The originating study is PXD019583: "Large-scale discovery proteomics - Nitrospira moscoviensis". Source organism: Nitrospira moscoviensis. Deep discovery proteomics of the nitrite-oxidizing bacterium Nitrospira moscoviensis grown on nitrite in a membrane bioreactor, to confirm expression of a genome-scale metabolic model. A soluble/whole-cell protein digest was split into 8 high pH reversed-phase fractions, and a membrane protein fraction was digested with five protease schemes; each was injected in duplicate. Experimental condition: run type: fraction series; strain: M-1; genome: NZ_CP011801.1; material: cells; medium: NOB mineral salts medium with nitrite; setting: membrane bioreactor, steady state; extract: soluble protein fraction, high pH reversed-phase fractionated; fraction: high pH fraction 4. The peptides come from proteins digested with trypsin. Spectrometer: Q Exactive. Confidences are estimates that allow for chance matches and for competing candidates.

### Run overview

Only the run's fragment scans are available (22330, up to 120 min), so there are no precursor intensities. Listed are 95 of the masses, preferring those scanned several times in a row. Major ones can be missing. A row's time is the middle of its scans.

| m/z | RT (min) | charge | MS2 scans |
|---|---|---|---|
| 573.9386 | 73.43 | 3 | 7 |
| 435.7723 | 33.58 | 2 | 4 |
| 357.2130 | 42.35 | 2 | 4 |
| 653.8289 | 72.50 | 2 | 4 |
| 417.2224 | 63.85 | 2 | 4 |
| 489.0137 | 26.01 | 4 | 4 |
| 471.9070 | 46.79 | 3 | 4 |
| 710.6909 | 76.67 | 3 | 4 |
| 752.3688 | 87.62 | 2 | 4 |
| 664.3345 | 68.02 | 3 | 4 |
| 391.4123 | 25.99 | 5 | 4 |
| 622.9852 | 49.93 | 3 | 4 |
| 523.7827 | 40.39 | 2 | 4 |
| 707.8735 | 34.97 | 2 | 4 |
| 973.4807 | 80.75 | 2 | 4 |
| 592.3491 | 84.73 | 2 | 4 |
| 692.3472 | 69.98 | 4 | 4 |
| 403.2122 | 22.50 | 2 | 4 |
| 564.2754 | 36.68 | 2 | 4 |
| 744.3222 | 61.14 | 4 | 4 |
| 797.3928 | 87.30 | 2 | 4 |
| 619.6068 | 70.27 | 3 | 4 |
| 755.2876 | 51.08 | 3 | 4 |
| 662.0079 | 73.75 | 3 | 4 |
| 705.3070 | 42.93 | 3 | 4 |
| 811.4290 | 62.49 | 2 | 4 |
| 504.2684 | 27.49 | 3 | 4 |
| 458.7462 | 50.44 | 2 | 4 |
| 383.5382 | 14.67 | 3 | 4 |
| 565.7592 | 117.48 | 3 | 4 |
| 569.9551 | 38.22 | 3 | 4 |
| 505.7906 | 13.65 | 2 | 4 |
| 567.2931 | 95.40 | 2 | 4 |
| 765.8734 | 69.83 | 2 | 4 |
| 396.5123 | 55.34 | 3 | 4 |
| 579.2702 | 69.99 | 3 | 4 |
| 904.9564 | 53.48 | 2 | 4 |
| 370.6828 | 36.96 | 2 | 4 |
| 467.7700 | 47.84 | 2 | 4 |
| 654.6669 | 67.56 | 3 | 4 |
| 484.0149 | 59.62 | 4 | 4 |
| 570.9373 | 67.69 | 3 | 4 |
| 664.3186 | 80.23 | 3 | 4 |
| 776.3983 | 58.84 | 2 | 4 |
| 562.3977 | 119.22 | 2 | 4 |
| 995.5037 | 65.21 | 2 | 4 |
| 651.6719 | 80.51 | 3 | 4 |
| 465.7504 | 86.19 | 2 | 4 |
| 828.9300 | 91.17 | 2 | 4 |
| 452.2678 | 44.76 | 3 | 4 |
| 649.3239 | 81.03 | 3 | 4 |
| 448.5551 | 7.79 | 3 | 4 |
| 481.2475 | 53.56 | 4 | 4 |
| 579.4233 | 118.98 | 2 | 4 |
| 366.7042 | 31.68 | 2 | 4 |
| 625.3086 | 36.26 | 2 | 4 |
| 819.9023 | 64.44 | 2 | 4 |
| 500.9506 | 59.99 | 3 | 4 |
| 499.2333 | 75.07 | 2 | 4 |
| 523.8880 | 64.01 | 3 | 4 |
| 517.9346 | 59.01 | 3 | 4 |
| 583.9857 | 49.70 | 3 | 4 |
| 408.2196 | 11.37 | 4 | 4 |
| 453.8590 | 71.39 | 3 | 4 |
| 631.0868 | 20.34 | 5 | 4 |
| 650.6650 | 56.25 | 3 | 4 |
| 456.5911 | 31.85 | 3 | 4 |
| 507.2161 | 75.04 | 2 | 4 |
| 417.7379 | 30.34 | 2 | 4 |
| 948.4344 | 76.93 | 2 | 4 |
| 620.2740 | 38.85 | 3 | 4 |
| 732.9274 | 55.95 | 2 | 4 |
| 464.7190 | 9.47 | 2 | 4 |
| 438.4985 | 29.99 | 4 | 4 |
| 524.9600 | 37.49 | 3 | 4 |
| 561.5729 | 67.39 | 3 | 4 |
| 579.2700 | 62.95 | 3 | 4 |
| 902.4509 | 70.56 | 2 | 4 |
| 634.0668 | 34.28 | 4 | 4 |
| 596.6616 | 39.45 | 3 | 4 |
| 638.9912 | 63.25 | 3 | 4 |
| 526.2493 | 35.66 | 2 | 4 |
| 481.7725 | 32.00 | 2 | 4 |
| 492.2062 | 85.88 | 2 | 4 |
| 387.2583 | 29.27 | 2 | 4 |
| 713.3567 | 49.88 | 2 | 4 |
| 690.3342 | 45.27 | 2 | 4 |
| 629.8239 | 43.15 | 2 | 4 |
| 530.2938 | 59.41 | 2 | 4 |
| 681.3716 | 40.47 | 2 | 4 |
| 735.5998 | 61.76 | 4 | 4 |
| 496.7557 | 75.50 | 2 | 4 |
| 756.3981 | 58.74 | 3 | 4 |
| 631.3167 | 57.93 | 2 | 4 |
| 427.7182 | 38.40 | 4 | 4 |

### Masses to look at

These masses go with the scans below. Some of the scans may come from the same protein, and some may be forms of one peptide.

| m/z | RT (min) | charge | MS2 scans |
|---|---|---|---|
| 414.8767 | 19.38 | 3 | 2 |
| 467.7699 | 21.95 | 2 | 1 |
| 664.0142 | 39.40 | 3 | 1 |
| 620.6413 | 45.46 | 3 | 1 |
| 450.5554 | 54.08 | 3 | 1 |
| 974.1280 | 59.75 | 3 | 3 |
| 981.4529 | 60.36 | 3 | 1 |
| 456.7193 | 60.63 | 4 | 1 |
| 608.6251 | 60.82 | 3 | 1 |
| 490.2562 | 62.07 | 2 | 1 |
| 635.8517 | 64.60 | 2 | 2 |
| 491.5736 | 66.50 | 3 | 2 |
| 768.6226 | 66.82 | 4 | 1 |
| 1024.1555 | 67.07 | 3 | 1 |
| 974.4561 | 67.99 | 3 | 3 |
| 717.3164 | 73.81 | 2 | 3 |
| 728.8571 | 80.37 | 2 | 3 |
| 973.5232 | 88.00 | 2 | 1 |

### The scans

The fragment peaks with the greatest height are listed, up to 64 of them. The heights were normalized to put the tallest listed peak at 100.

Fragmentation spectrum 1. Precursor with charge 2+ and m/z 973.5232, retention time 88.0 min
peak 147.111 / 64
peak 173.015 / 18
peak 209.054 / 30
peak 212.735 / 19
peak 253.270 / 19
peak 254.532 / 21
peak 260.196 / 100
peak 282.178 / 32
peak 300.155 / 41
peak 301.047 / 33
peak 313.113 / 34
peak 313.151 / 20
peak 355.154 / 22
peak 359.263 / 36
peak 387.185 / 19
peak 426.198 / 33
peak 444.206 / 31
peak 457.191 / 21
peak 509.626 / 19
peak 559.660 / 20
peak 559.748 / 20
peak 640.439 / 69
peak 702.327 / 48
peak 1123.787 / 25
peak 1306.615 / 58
Sequences that fit:
- DAISGLFEKETDPIAVIK (probable)
From: Phosphate transport regulator (NITMOv2_0712, A0A0K2G864)
Annotation:
147.111 → y(1)
260.196 → y(2)
282.178 → int(PIA)
300.155 → b(3)
359.263 → y(3)
387.185 → b(4)
426.198 → b(5)-H2O
444.206 → b(5)
640.439 → y(6)
702.327 → b(13)²⁺
1306.615 → b(12)

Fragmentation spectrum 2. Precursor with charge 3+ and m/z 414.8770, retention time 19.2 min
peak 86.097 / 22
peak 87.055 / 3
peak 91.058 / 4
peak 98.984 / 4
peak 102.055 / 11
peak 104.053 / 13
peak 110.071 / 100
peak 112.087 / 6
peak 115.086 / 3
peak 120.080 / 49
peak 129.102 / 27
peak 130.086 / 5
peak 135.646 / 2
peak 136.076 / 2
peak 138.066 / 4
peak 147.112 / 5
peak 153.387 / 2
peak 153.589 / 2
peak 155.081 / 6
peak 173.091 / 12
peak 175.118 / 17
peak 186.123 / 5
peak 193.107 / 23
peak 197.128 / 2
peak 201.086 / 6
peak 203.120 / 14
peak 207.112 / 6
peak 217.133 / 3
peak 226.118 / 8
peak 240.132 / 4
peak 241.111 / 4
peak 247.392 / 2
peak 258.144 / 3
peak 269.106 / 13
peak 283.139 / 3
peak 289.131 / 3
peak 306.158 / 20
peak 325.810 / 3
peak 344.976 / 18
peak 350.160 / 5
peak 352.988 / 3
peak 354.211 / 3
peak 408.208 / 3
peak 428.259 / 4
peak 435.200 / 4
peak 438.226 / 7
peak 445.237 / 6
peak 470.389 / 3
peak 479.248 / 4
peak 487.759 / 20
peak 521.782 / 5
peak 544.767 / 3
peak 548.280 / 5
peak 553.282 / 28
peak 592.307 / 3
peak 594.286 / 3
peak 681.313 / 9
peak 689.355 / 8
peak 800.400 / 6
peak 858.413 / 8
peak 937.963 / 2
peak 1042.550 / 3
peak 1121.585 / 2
Sequences that fit:
- HMVGNRIEMR (confident)
From: Alginate export domain-containing protein (NITMOv2_4425, A0A0K2GIM6)
Annotation:
86.097 → Imm-L/I
87.055 → Imm-N
102.055 → Imm-E
104.053 → Imm-M
110.071 → Imm-H
112.087 → Imm-R-NH3
175.118 → y(1)
241.111 → a(2)
269.106 → b(2)
289.131 → y(2)-NH3
306.158 → y(2)
350.160 → b(3)-H2O
435.200 → y(3)
438.226 → y(7)²⁺
479.248 → y(8)-NH3²⁺
487.759 → y(8)²⁺
544.767 → y(9)-NH3²⁺
548.280 → y(4)
553.282 → y(9)²⁺
858.413 → y(7)-NH3

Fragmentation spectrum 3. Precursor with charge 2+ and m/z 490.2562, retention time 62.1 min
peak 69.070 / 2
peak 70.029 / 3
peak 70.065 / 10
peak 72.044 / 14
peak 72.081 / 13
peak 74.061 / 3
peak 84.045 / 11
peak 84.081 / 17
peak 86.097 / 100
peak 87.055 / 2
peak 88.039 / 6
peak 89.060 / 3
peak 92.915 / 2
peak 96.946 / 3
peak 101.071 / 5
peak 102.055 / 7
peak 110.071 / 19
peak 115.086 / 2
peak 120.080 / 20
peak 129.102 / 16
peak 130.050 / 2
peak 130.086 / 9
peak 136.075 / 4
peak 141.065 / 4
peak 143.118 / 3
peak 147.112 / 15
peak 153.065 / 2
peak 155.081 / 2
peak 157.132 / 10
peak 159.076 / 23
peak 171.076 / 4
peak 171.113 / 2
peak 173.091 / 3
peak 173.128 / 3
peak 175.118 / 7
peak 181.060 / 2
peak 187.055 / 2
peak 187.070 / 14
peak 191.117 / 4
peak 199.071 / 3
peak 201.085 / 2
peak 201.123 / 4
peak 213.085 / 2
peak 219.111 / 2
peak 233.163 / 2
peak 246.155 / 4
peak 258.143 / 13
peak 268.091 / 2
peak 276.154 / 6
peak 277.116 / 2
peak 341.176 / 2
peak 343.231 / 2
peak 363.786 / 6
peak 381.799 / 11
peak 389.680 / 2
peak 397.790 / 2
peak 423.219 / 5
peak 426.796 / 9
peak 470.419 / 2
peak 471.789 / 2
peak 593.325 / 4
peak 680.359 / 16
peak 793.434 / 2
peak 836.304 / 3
Sequences that fit:
- DAISGLFEK (confident)
From: Phosphate transport regulator (NITMOv2_0712, A0A0K2G864)
Annotation:
84.045 → Imm-E-H2O
84.081 → Imm-K-NH3
86.097 → Imm-L/I
88.039 → a(1)
102.055 → Imm-E
120.080 → Imm-F
129.102 → y(1)-H2O
130.086 → y(1)-NH3
143.118 → int(GL-CO)
147.112 → y(1)
159.076 → a(2)
171.113 → int(GL)
173.128 → int(IS-CO)
187.070 → b(2)
201.123 → int(IS)
258.143 → y(2)-H2O
276.154 → y(2)
277.116 → int(FE)
423.219 → y(3)
593.325 → y(5)
680.359 → y(6)
793.434 → y(7)

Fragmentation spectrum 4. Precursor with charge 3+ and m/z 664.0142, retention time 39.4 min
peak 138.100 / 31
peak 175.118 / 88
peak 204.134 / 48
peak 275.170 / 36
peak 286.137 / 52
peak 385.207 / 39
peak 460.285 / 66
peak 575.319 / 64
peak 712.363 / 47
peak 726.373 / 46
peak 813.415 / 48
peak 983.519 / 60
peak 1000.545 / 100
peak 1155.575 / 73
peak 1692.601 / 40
Sequences that fit:
- IKEVEHVGDGITHDIATR (probable)
From: Phosphate transport regulator (NITMOv2_0712, A0A0K2G864)
Annotation:
175.118 → y(1)
286.137 → int(DGI)
460.285 → y(4)
712.363 → y(6)
813.415 → y(7)
983.519 → y(9)
1155.575 → y(11)

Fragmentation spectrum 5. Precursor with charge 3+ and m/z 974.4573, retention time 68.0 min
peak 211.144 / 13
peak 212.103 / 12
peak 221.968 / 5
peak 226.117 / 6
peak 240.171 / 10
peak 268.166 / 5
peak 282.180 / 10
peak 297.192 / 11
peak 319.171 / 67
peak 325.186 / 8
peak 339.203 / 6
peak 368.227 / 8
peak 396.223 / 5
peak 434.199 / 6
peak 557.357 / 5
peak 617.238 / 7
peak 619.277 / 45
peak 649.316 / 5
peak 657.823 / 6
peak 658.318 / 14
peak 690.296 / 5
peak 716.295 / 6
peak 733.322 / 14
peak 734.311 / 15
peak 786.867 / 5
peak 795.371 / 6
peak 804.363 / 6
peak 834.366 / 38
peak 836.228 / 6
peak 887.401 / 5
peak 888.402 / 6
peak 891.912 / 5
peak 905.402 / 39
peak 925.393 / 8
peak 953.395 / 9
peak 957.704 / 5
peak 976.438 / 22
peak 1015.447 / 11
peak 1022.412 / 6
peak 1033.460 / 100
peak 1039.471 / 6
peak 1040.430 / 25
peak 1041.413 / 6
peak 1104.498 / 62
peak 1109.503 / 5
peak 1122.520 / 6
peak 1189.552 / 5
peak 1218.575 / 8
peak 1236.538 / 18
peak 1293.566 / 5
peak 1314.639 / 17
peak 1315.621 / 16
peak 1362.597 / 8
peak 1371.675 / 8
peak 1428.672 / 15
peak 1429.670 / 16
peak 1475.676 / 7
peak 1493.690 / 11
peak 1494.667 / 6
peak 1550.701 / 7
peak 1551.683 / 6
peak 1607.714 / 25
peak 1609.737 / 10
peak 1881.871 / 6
Sequences that fit:
- N(deam)SEGDLAQHSPVGSLGGPIAGAATNGQDGSR (probable)
From: Alginate export domain-containing protein (NITMOv2_4425, A0A0K2GIM6)
Annotation:
211.144 → int(PI)
212.103 → int(GGP)
268.166 → int(GPI)
282.180 → int(PIA)
319.171 → y(3)
325.186 → int(LGGP)
339.203 → int(GPIA)
434.199 → y(4)
617.238 → b(6)
619.277 → y(6)
649.316 → y(14)-NH3²⁺
657.823 → y(14)²⁺
716.295 → y(7)-NH3
733.322 → y(7)
795.371 → b(17)-H2O²⁺
804.363 → b(17)²⁺
834.366 → y(8)
887.401 → y(9)-H2O
905.402 → y(9)
925.393 → a(9)
953.395 → b(9)
976.438 → y(10)
1015.447 → y(11)-H2O
1022.412 → b(10)-H2O
1033.460 → y(11)
1040.430 → b(10)
1104.498 → y(12)
1236.538 → b(12)
1293.566 → b(13)
1314.639 → y(14)
1362.597 → b(14)-H2O
1428.672 → y(16)
1429.670 → y(16) iso1
1475.676 → b(15)-H2O
1493.690 → b(15)
1550.701 → b(16)
1607.714 → b(17)

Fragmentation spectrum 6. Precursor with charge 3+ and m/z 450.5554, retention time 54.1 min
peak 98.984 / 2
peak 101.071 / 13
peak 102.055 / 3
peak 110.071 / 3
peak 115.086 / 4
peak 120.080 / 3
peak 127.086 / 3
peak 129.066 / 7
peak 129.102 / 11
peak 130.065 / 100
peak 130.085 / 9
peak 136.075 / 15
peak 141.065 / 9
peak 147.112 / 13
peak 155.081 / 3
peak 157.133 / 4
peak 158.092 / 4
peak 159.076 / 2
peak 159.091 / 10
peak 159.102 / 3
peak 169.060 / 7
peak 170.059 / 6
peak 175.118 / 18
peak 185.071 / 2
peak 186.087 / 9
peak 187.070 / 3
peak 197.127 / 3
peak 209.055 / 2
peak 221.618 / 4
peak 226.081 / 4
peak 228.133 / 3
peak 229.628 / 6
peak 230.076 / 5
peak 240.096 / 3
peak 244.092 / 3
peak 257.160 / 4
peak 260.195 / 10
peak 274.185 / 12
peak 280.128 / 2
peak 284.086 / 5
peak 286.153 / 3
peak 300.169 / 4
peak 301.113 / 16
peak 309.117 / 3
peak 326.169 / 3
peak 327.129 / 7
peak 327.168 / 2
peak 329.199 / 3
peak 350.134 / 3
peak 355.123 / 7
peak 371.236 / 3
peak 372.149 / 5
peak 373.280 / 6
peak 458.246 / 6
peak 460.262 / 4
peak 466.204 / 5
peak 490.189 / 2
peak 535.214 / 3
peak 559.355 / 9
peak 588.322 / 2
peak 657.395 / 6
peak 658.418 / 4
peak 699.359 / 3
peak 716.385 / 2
Sequences that fit:
- ANDAYVQQWVR (confident)
From: Alginate export domain-containing protein (NITMOv2_4425, A0A0K2GIM6)
Annotation:
101.071 → Imm-Q
136.075 → Imm-Y
158.092 → a(2)
159.091 → Imm-W
169.060 → b(2)-NH3
175.118 → y(1)
186.087 → b(2)
257.160 → y(2)-NH3
274.185 → y(2)
284.086 → b(3)-NH3
286.153 → y(4)-NH3²⁺
301.113 → b(3)
350.134 → int(DAY)
355.123 → b(4)-NH3
372.149 → b(4)
460.262 → y(3)
535.214 → b(5)
588.322 → y(4)
699.359 → y(5)-NH3
716.385 → y(5)

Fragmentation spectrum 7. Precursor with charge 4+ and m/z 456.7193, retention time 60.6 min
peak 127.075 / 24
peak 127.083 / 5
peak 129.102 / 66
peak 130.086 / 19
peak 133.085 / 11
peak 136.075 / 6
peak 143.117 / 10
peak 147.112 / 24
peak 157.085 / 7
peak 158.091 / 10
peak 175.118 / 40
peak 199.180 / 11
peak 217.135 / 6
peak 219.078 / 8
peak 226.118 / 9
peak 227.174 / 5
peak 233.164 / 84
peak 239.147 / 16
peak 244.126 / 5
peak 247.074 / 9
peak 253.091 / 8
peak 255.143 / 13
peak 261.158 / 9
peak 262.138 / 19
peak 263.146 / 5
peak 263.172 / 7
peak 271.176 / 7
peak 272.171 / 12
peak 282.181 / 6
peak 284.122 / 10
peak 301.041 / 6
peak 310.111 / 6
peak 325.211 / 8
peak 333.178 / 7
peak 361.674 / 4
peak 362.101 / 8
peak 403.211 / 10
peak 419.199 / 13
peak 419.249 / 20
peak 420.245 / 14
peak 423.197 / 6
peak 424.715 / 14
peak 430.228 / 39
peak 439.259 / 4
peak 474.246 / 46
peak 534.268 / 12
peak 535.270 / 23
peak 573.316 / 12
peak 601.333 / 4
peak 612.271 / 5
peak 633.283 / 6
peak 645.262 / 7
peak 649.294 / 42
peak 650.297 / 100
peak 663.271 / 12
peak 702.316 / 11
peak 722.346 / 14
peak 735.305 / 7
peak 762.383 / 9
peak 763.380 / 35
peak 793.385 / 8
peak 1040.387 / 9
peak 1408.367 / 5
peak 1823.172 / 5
Sequences that fit:
- LLKDMMEDFRDPADK (confident)
From: Phosphate transport regulator (NITMOv2_0712, A0A0K2G864)
Annotation:
129.102 → y(1)-H2O
130.086 → y(1)-NH3
147.112 → y(1)
199.180 → a(2)
227.174 → b(2)
244.126 → y(2)-H2O
262.138 → y(2)
333.178 → y(3)
424.715 → y(7)²⁺
430.228 → y(4)
601.333 → b(5)
612.271 → y(10)²⁺
735.305 → y(12)²⁺
Likely co-fragmented peptide: DHGLLDAAVAMPR, charge 3, m/z 455.90; its peaks: y(1) 175.118, b(2) 253.091, y(2) 272.171, b(3) 310.111, y(3) 403.211, b(4) 423.197, y(4) 474.246, y(5) 573.316, b(7) 722.346, b(8) 793.385

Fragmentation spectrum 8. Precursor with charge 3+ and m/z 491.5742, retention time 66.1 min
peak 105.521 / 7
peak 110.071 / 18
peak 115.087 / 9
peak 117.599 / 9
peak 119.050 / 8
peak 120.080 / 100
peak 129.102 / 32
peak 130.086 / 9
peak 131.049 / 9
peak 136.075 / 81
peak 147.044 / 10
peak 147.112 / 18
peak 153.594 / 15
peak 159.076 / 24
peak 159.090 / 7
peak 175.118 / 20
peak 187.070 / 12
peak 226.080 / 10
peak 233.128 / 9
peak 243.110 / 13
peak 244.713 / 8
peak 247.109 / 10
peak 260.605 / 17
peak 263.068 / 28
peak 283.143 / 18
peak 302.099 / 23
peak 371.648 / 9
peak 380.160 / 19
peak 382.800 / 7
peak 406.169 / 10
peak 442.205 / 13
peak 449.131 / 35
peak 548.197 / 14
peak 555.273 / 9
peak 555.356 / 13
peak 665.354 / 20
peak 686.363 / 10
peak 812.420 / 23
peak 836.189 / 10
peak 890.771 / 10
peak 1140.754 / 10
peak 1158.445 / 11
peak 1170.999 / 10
Sequences that fit:
- DADM(ox)VIFYNQIK (confident)
From: Alginate export domain-containing protein (NITMOv2_4425, A0A0K2GIM6)
Annotation:
120.080 → Imm-F
129.102 → y(1)-H2O
130.086 → y(1)-NH3
136.075 → Imm-Y
147.112 → y(1)
159.076 → a(2)
187.070 → b(2)
243.110 → int(NQ)
247.109 → int(M(ox)V)
263.068 → int(DM(ox))
302.099 → b(3)
406.169 → int(YNQ)
449.131 → b(4)
548.197 → b(5)
665.354 → y(5)
812.420 → y(6)

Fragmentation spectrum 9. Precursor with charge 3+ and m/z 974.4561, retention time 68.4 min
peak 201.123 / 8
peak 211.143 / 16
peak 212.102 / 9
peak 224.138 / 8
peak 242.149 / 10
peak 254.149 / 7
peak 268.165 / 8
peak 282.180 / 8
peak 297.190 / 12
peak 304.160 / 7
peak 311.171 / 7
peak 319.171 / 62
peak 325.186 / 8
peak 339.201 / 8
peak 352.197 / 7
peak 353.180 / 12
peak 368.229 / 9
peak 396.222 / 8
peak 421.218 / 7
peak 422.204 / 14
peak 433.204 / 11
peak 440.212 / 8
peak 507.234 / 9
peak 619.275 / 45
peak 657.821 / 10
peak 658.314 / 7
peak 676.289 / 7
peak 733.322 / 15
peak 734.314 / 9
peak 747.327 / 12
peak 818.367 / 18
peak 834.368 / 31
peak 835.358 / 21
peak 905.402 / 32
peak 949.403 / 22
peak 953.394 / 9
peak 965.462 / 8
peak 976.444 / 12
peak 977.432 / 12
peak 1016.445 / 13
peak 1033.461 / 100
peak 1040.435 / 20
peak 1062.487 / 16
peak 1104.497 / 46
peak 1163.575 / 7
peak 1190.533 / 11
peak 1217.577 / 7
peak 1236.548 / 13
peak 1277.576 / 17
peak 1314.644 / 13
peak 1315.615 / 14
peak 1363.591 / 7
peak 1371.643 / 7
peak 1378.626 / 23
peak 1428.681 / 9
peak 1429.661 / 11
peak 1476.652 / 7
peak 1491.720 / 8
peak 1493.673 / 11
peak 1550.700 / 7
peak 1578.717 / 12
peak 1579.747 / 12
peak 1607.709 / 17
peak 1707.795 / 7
Sequences that fit:
- NSEGDLAQ(deam)HSPVGSLGGPIAGAATNGQDGSR (possible)
- N(deam)SEGDLAQHSPVGSLGGPIAGAATNGQDGSR (unlikely)
The site of the modification is ambiguous.
From: Alginate export domain-containing protein (NITMOv2_4425, A0A0K2GIM6), if the peptide is right
Annotation (first sequence):
201.123 → int(SL)
211.143 → int(PI)
212.102 → int(GGP)
242.149 → int(IAG)
254.149 → int(PVG)
268.165 → int(GPI)
282.180 → int(PIA)
319.171 → y(3)
325.186 → int(LGGP)
339.201 → int(GPIA)
421.218 → int(HSPV)
619.275 → y(6)
657.821 → y(14)²⁺
733.322 → y(7)
834.368 → y(8)
905.402 → y(9)
953.394 → b(9)
976.444 → y(10)
1016.445 → y(11)-NH3
1033.461 → y(11)
1040.435 → b(10)
1104.497 → y(12)
1217.577 → y(13)
1236.548 → b(12)
1314.644 → y(14)
1363.591 → b(14)-NH3
1371.643 → y(15)
1428.681 → y(16)
1476.652 → b(15)-NH3
1493.673 → b(15)
1550.700 → b(16)
1607.709 → b(17)

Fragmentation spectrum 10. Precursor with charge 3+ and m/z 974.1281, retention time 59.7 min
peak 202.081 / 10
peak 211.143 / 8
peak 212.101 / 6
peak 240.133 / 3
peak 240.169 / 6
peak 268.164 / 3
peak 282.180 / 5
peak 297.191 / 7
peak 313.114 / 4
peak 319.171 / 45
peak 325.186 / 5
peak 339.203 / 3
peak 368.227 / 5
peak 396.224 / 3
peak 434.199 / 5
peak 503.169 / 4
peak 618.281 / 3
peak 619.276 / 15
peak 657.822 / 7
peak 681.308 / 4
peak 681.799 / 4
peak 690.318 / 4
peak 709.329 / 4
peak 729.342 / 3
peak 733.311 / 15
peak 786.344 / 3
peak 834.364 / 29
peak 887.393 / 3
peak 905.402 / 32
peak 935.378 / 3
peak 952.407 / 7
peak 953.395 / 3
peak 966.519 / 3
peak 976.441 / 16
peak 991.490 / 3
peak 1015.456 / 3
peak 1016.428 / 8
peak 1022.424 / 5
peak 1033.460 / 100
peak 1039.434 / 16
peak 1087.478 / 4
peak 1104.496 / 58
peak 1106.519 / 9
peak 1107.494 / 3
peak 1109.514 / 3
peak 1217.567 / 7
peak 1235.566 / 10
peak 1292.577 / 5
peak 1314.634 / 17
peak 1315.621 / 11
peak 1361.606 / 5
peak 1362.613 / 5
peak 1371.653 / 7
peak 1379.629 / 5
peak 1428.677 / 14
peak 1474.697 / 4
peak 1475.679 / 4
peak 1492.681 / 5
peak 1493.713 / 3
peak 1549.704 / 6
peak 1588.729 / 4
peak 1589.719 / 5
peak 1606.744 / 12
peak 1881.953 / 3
Compared with scan 5, the neutral mass is about 0.99 Da lighter. Shared peaks include that scan's y(8), y(9), y(10), y(11), y(12), y(14), y(14)²⁺ and y(16). Moved by the same mass: that scan's b(9) to 952.407, b(10) to 1039.434, b(12) to 1235.566, b(13) to 1292.577, b(15) to 1492.681.
Sequences that fit:
- NSEGDLAQHSPVGSLGGPIAGAATNGQDGSR (confident)
From: Alginate export domain-containing protein (NITMOv2_4425, A0A0K2GIM6)
Annotation:
202.081 → b(2)
211.143 → int(PI)
212.101 → int(GGP)
268.164 → int(GPI)
282.180 → int(PIA)
313.114 → b(3)-H2O
319.171 → y(3)
325.186 → int(LGGP)
339.203 → int(GPIA)
434.199 → y(4)
503.169 → b(5)
618.281 → b(12)²⁺
619.276 → y(6)
657.822 → y(14)²⁺
681.308 → b(14)-H2O²⁺
681.799 → b(14)-NH3²⁺
690.318 → b(14)²⁺
733.311 → y(7)
834.364 → y(8)
887.393 → y(9)-H2O
905.402 → y(9)
935.378 → b(9)-NH3
952.407 → b(9)
976.441 → y(10)
1015.456 → y(11)-H2O
1016.428 → y(11)-NH3
1022.424 → b(10)-NH3
1033.460 → y(11)
1039.434 → b(10)
1087.478 → y(12)-NH3
1104.496 → y(12)
1217.567 → y(13)
1235.566 → b(12)
1292.577 → b(13)
1314.634 → y(14)
1361.606 → b(14)-H2O
1362.613 → b(14)-H2O iso1
1371.653 → y(15)
1379.629 → b(14)
1428.677 → y(16)
1474.697 → b(15)-H2O
1475.679 → b(15)-NH3
1492.681 → b(15)
1549.704 → b(16)
1588.729 → b(17)-H2O
1589.719 → b(17)-NH3
1606.744 → b(17)
1881.953 → y(21)

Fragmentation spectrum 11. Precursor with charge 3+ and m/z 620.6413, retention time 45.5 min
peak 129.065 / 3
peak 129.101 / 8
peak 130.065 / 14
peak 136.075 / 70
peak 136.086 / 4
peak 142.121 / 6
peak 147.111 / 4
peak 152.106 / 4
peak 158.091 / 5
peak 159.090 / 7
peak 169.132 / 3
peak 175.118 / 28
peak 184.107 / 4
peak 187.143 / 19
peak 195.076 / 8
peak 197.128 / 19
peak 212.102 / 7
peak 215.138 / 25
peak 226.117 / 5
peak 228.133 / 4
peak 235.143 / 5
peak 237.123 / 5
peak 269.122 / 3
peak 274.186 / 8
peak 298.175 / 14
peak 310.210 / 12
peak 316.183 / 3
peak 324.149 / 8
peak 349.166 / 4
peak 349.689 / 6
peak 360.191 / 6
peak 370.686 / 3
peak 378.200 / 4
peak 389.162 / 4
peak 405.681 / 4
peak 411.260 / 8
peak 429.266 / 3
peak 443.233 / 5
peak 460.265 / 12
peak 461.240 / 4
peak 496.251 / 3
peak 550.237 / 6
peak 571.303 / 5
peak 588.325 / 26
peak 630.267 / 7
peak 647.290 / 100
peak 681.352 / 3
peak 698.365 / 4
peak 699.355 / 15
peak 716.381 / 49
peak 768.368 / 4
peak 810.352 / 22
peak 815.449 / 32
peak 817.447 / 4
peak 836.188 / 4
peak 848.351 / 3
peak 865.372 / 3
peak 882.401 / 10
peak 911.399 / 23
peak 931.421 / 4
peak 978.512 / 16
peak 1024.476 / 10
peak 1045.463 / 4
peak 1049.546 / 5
Relative to scan 6, this peptide measures about 510.26 Da heavier. Shared peaks include scan 6's y(1), y(2), y(3), y(4) and y(5). Moved by the same mass: scan 6's b(4) to 882.401 (b(9) here), b(5) to 1045.463 (b(10) here).
Sequences that fit:
- NPGNKANDAYVQQWVR (confident)
From: Alginate export domain-containing protein (NITMOv2_4425, A0A0K2GIM6)
Annotation:
136.075 → Imm-Y
158.091 → y(1)-NH3
159.090 → Imm-W
175.118 → y(1)
184.107 → a(2)
195.076 → b(2)-NH3
212.102 → b(2)
228.133 → int(VQ)
269.122 → b(3)
274.186 → y(2)
443.233 → y(3)-NH3
460.265 → y(3)
571.303 → y(4)-NH3
588.325 → y(4)
699.355 → y(5)-NH3
716.381 → y(5)
815.449 → y(6)
865.372 → b(9)-NH3
882.401 → b(9)
978.512 → y(7)
1045.463 → b(10)
1049.546 → y(8)
Likely co-fragmented peptide: LTLTYPASC(cam)GR, charge 2, m/z 619.81; its peaks: b(2) 215.138, b(4) 429.266, y(5) 550.237, y(6) 647.290, y(7) 810.352, y(8) 911.399

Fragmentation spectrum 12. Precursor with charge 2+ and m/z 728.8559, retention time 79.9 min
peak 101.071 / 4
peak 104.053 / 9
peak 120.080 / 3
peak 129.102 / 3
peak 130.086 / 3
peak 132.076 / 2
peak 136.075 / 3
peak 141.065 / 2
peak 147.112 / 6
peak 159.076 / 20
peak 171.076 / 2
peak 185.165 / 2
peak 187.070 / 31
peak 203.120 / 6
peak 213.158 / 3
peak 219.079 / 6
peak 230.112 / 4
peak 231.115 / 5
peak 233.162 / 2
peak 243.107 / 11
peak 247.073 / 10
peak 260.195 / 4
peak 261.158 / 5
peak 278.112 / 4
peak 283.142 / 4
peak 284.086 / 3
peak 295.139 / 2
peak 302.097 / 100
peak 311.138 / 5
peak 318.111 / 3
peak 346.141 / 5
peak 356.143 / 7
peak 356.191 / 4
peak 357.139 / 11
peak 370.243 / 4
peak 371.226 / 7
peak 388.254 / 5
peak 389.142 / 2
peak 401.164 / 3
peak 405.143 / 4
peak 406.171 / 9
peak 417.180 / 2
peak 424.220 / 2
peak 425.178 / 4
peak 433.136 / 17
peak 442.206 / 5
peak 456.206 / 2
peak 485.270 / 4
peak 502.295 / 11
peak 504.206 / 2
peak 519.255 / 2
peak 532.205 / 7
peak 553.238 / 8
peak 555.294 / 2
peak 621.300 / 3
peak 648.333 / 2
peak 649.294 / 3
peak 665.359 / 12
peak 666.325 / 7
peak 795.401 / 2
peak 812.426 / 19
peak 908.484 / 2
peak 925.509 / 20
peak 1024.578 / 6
Relative to scan 8, the neutral mass is about 16.00 Da lighter. Shared peaks include that scan's b(2), b(3), y(1), y(5) and y(6). Shifted by that mass: scan 8's b(4) to 433.136, b(5) to 532.205.
Sequences that fit:
- DADMVIFYNQIK (confident)
From: Alginate export domain-containing protein (NITMOv2_4425, A0A0K2GIM6)
Annotation:
101.071 → Imm-Q
104.053 → Imm-M
120.080 → Imm-F
129.102 → y(1)-H2O
130.086 → y(1)-NH3
136.075 → Imm-Y
147.112 → y(1)
159.076 → a(2)
185.165 → int(VI-CO)
187.070 → b(2)
203.120 → int(MV-CO)
213.158 → int(VI)
219.079 → int(DM-CO)
231.115 → int(MV)
233.162 → int(IF-CO)
243.107 → int(NQ)
247.073 → int(DM)
260.195 → y(2)
261.158 → int(IF)
278.112 → int(YN)
283.142 → int(FY-CO)
284.086 → b(3)-H2O
302.097 → b(3)
311.138 → int(FY)
318.111 → int(ADM)
346.141 → int(DMV)
356.191 → int(NQI)
370.243 → y(3)-H2O
371.226 → y(3)-NH3
388.254 → y(3)
405.143 → a(4)
406.171 → int(YNQ)
417.180 → int(ADMV)
424.220 → int(IFY)
425.178 → int(FYN)
433.136 → b(4)
485.270 → y(4)-NH3
502.295 → y(4)
504.206 → a(5)
519.255 → int(YNQI)
532.205 → b(5)
553.238 → int(FYNQ)
648.333 → y(5)-NH3
665.359 → y(5)
795.401 → y(6)-NH3
812.426 → y(6)
908.484 → y(7)-NH3
925.509 → y(7)
1024.578 → y(8)

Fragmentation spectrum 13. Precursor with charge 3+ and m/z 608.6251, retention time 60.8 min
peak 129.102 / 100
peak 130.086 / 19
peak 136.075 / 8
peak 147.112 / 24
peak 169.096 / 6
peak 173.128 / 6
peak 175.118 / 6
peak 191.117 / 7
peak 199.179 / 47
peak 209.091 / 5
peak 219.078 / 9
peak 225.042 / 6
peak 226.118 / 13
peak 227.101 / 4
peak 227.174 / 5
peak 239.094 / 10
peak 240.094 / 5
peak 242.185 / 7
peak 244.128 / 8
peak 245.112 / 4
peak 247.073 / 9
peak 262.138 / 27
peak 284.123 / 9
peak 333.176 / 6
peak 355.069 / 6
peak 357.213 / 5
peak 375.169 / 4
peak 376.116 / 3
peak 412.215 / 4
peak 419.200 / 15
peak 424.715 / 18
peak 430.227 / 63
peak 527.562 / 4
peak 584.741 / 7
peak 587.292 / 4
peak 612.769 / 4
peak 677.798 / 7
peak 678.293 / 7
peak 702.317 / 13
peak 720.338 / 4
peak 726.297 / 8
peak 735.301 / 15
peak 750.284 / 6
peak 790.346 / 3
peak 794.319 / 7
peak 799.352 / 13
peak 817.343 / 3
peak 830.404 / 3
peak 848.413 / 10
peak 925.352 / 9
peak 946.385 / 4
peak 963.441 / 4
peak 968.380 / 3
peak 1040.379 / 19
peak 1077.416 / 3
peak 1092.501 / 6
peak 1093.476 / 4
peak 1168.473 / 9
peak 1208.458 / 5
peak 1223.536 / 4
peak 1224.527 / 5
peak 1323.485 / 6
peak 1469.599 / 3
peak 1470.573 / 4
Same neutral mass as scan 7, in a different charge state and at about the same time. The peaks in common include scan 7's b(2), y(1), y(2), y(3), y(4), y(7)²⁺ and y(12)²⁺.
Sequences that fit:
- LLKDMMEDFRDPADK (confident)
From: Phosphate transport regulator (NITMOv2_0712, A0A0K2G864)
Annotation:
129.102 → y(1)-H2O
130.086 → y(1)-NH3
147.112 → y(1)
169.096 → int(PA)
199.179 → a(2)
219.078 → int(DM-CO)
227.174 → b(2)
242.185 → int(LK)
244.128 → y(2)-H2O
245.112 → y(2)-NH3
247.073 → int(DM)
262.138 → y(2)
284.123 → int(DPA)
333.176 → y(3)
357.213 → int(LKD)
375.169 → int(KDM)
376.116 → int(MED)
412.215 → y(4)-H2O
419.200 → int(DFR)
424.715 → y(7)²⁺
430.227 → y(4)
677.798 → y(11)²⁺
726.297 → y(12)-H2O²⁺
735.301 → y(12)²⁺
790.346 → y(13)-H2O²⁺
799.352 → y(13)²⁺
830.404 → y(7)-H2O
848.413 → y(7)
963.441 → y(8)
1092.501 → y(9)
1223.536 → y(10)
1469.599 → y(12)

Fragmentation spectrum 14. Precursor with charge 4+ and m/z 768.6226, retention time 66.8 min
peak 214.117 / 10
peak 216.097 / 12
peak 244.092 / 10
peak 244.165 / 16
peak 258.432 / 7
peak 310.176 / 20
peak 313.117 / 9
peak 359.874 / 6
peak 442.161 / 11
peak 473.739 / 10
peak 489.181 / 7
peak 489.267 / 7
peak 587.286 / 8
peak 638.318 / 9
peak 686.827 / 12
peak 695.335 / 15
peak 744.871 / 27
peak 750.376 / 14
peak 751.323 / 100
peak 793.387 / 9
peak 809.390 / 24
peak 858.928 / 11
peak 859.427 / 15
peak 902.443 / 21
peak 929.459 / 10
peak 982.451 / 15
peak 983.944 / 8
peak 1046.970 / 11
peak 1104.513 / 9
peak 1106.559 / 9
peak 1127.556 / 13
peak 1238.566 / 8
Sequences that fit:
- VNLSHAQINEC(cam)SVEVNSLENEADRVSR via the M+2 peak (probable)
From: Phosphate transport regulator (NITMOv2_0712, A0A0K2G864)
Annotation:
214.117 → b(2)
216.097 → int(NE-CO)
244.092 → int(NE)
310.176 → b(3)-NH3
473.739 → y(8)²⁺
489.267 → b(9)²⁺
638.318 → y(11)²⁺
686.827 → y(12)-NH3²⁺
695.335 → y(12)²⁺
744.871 → y(13)²⁺
750.376 → b(7)
809.390 → y(14)²⁺
858.928 → y(15)²⁺
859.427 → y(15)²⁺ iso1
902.443 → y(16)²⁺
929.459 → y(8)-NH3
982.451 → y(17)²⁺
1046.970 → y(18)²⁺
1106.559 → b(10)

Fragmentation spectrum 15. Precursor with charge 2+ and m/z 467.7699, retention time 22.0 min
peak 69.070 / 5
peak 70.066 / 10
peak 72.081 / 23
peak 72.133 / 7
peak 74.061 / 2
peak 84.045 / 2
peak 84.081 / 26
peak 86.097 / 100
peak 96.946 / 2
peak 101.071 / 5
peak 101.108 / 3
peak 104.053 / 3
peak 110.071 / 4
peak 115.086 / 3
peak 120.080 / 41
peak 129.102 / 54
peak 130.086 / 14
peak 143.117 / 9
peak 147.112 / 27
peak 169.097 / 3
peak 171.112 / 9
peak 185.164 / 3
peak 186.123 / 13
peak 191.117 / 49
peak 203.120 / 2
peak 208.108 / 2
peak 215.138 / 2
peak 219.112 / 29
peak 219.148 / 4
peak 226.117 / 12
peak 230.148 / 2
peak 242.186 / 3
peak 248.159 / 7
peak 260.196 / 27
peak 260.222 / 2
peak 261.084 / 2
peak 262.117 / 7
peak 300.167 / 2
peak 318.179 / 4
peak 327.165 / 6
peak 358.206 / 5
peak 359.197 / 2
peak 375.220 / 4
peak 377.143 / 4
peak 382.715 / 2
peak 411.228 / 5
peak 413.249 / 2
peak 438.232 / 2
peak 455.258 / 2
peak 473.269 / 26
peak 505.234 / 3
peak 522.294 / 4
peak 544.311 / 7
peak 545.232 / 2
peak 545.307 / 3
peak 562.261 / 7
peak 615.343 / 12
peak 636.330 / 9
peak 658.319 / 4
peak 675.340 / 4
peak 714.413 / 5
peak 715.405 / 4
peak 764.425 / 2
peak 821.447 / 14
Sequences that fit:
- IGKNFDLK (confident)
From: Alginate export domain-containing protein (NITMOv2_4425, A0A0K2GIM6)
Annotation:
84.081 → Imm-K-NH3
86.097 → Imm-L/I
101.108 → Imm-K
120.080 → Imm-F
129.102 → y(1)-H2O
130.086 → y(1)-NH3
143.117 → a(2)
147.112 → y(1)
171.112 → b(2)
186.123 → int(GK)
242.186 → y(2)-H2O
260.196 → y(2)
262.117 → int(NF)
300.167 → int(GKN)
375.220 → y(3)
377.143 → int(NFD)
382.715 → y(6)²⁺
411.228 → y(7)²⁺
413.249 → b(4)
505.234 → int(KNFD)
522.294 → y(4)
636.330 → y(5)
658.319 → b(6)-NH3
675.340 → b(6)
764.425 → y(6)
821.447 → y(7)
Likely co-fragmented peptide: AFVAAPQTK, charge 2, m/z 466.76; its peaks: b(2) 219.112, y(2) 248.159, b(3) 318.179, y(4) 473.269, y(6) 615.343, y(7) 714.413

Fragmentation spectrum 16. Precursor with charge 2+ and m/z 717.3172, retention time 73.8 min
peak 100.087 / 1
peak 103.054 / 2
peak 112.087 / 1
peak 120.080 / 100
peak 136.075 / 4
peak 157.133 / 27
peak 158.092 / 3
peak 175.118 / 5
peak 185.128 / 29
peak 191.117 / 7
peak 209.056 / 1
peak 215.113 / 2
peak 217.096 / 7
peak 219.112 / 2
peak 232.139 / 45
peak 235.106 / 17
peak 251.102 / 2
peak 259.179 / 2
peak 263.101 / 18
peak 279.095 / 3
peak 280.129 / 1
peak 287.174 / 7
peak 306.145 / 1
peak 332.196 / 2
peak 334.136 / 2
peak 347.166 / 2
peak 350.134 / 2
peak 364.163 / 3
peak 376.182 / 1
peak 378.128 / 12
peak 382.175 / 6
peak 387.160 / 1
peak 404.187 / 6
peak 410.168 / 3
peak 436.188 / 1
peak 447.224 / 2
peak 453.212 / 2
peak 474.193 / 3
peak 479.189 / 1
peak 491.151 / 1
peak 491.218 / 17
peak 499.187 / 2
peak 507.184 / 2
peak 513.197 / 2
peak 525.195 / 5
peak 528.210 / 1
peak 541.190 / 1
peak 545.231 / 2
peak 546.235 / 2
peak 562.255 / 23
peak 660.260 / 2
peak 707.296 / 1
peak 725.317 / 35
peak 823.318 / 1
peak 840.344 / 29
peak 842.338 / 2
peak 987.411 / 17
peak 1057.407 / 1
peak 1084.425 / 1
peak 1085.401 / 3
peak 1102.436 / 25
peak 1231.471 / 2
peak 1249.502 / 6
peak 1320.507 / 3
Sequences that fit:
- LAFN(deam)FDYASGDGR (confident)
From: Alginate export domain-containing protein (NITMOv2_4425, A0A0K2GIM6)
Annotation:
112.087 → Imm-R-NH3
120.080 → Imm-F
136.075 → Imm-Y
157.133 → a(2)
158.092 → y(1)-NH3
175.118 → y(1)
185.128 → b(2)
191.117 → int(AF-CO)
215.113 → y(2)-NH3
219.112 → int(AF)
232.139 → y(2)
235.106 → int(YA)
251.102 → int(DY-CO)
263.101 → int(FN(deam))
279.095 → int(DY)
332.196 → b(3)
334.136 → int(AFN(deam))
347.166 → y(3)
350.134 → int(DYA)
378.128 → int(N(deam)FD)
387.160 → y(4)-NH3
404.187 → y(4)
410.168 → int(FN(deam)F)
447.224 → b(4)
474.193 → y(5)-NH3
491.218 → y(5)
525.195 → int(FN(deam)FD)
541.190 → int(N(deam)FDY)
545.231 → y(6)-NH3
562.255 → y(6)
725.317 → y(7)
823.318 → y(8)-NH3
840.344 → y(8)
987.411 → y(9)
1084.425 → y(10)-H2O
1102.436 → y(10)
1249.502 → y(11)

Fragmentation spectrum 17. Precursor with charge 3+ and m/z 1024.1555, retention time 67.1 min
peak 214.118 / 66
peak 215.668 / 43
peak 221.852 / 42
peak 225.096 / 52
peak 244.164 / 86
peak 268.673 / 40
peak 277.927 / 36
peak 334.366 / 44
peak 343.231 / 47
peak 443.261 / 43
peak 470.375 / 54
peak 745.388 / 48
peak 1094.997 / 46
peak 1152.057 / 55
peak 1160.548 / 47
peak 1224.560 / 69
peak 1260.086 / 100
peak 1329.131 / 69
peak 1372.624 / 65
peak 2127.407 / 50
Sequences that fit:
- VNLSHAQINEC(cam)SVEVNSLENEADRVSR via the M+1 peak (possible)
From: Phosphate transport regulator (NITMOv2_0712, A0A0K2G864), if the peptide is right
Annotation:
214.118 → b(2)
1094.997 → y(19)-H2O²⁺
1160.548 → y(20)²⁺
1224.560 → y(21)²⁺
1260.086 → y(22)²⁺
1372.624 → y(12)-NH3

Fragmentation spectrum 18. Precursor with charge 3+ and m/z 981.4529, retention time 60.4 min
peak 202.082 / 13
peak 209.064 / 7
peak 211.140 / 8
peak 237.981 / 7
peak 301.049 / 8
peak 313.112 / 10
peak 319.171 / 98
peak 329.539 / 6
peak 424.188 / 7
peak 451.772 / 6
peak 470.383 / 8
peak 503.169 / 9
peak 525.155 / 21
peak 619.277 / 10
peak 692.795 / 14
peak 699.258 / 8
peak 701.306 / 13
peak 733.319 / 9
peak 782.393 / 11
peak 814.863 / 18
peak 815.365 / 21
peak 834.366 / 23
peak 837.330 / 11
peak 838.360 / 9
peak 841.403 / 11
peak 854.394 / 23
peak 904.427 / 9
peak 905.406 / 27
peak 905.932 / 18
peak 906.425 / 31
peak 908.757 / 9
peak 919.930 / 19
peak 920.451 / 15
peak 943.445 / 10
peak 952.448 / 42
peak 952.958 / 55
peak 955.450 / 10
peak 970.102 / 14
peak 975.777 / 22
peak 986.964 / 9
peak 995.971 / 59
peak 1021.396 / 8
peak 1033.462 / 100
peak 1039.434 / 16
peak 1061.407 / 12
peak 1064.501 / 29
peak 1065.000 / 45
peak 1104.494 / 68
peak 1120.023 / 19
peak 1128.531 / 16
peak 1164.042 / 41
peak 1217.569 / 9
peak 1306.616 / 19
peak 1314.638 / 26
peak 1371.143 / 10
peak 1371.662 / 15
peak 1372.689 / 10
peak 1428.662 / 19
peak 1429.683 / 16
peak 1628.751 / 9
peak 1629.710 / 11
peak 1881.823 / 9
Sequences that fit: none found

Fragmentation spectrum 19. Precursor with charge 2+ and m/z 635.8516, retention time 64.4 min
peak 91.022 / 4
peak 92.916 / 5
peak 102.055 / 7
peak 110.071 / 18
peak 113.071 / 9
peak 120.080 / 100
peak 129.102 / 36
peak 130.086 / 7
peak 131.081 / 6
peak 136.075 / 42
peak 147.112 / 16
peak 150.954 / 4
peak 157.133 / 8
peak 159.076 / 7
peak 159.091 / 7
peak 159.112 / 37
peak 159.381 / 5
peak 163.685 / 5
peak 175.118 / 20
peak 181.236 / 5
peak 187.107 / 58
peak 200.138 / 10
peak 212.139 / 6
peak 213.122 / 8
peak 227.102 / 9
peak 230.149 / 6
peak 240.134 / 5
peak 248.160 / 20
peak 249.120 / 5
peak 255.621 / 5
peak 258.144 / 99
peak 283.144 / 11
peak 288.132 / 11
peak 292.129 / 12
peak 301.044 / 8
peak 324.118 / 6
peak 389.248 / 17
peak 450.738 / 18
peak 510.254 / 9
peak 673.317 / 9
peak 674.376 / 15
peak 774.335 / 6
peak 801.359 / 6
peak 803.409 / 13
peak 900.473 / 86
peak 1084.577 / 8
Sequences that fit:
- SVALPEGLDTLR (confident)
From: Putative Molecular chaperone (NITMOv2_2007, A0A0K2GC51)
Annotation:
102.055 → Imm-E
159.112 → a(2)
175.118 → y(1)
187.107 → b(2)
227.102 → int(PE)
230.149 → a(3)
240.134 → b(3)-H2O
258.144 → b(3)
389.248 → y(3)
450.738 → y(8)²⁺
674.376 → y(6)
803.409 → y(7)
900.473 → y(8)

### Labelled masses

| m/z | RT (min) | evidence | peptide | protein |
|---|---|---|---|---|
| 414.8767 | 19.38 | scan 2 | HMVGNRIEMR | Alginate export domain-containing protein (A0A0K2GIM6) |
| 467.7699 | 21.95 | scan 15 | IGKNFDLK | Alginate export domain-containing protein (A0A0K2GIM6) |
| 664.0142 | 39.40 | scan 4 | IKEVEHVGDGITHDIATR | Phosphate transport regulator (A0A0K2G864) |
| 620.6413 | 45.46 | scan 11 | NPGNKANDAYVQQWVR | Alginate export domain-containing protein (A0A0K2GIM6) |
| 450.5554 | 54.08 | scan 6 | ANDAYVQQWVR | Alginate export domain-containing protein (A0A0K2GIM6) |
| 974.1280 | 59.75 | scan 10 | NSEGDLAQHSPVGSLGGPIAGAATNGQDGSR | Alginate export domain-containing protein (A0A0K2GIM6) |
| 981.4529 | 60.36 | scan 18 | unassigned | - |
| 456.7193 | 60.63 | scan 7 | LLKDMMEDFRDPADK | Phosphate transport regulator (A0A0K2G864) |
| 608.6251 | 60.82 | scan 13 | LLKDMMEDFRDPADK | Phosphate transport regulator (A0A0K2G864) |
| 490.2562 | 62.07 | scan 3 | DAISGLFEK | Phosphate transport regulator (A0A0K2G864) |
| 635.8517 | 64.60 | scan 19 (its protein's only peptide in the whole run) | SVALPEGLDTLR | Putative Molecular chaperone (A0A0K2GC51) (rests on one peptide) |
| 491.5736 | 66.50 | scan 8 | DADM(ox)VIFYNQIK | Alginate export domain-containing protein (A0A0K2GIM6) |
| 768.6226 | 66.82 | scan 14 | VNLSHAQINEC(cam)SVEVNSLENEADRVSR via the M+2 peak | Phosphate transport regulator (A0A0K2G864) |
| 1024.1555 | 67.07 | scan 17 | VNLSHAQINEC(cam)SVEVNSLENEADRVSR via the M+1 peak (uncertain) | Phosphate transport regulator (A0A0K2G864), if the peptide is right |
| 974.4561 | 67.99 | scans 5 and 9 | N(deam)SEGDLAQHSPVGSLGGPIAGAATNGQDGSR | Alginate export domain-containing protein (A0A0K2GIM6) |
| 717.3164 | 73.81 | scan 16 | LAFN(deam)FDYASGDGR | Alginate export domain-containing protein (A0A0K2GIM6) |
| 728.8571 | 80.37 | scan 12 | DADMVIFYNQIK | Alginate export domain-containing protein (A0A0K2GIM6) |
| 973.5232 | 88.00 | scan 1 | DAISGLFEKETDPIAVIK | Phosphate transport regulator (A0A0K2G864) |

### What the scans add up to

- Scans 1, 3, 4, 7, 13 and 14: 5 peptides of Phosphate transport regulator (NITMOv2_0712, A0A0K2G864). These scans cover residues 28-42, 46-63 and 131-175 of its 205 residues. Scan 17 may belong here too.
- Scans 2, 5, 6, 8, 10, 11, 12, 15 and 16: 7 peptides of Alginate export domain-containing protein (NITMOv2_4425, A0A0K2GIM6). These scans cover residues 68-75, 117-132, 263-305, 344-353 and 410-422 of its 568 residues. Scan 9 may belong here too.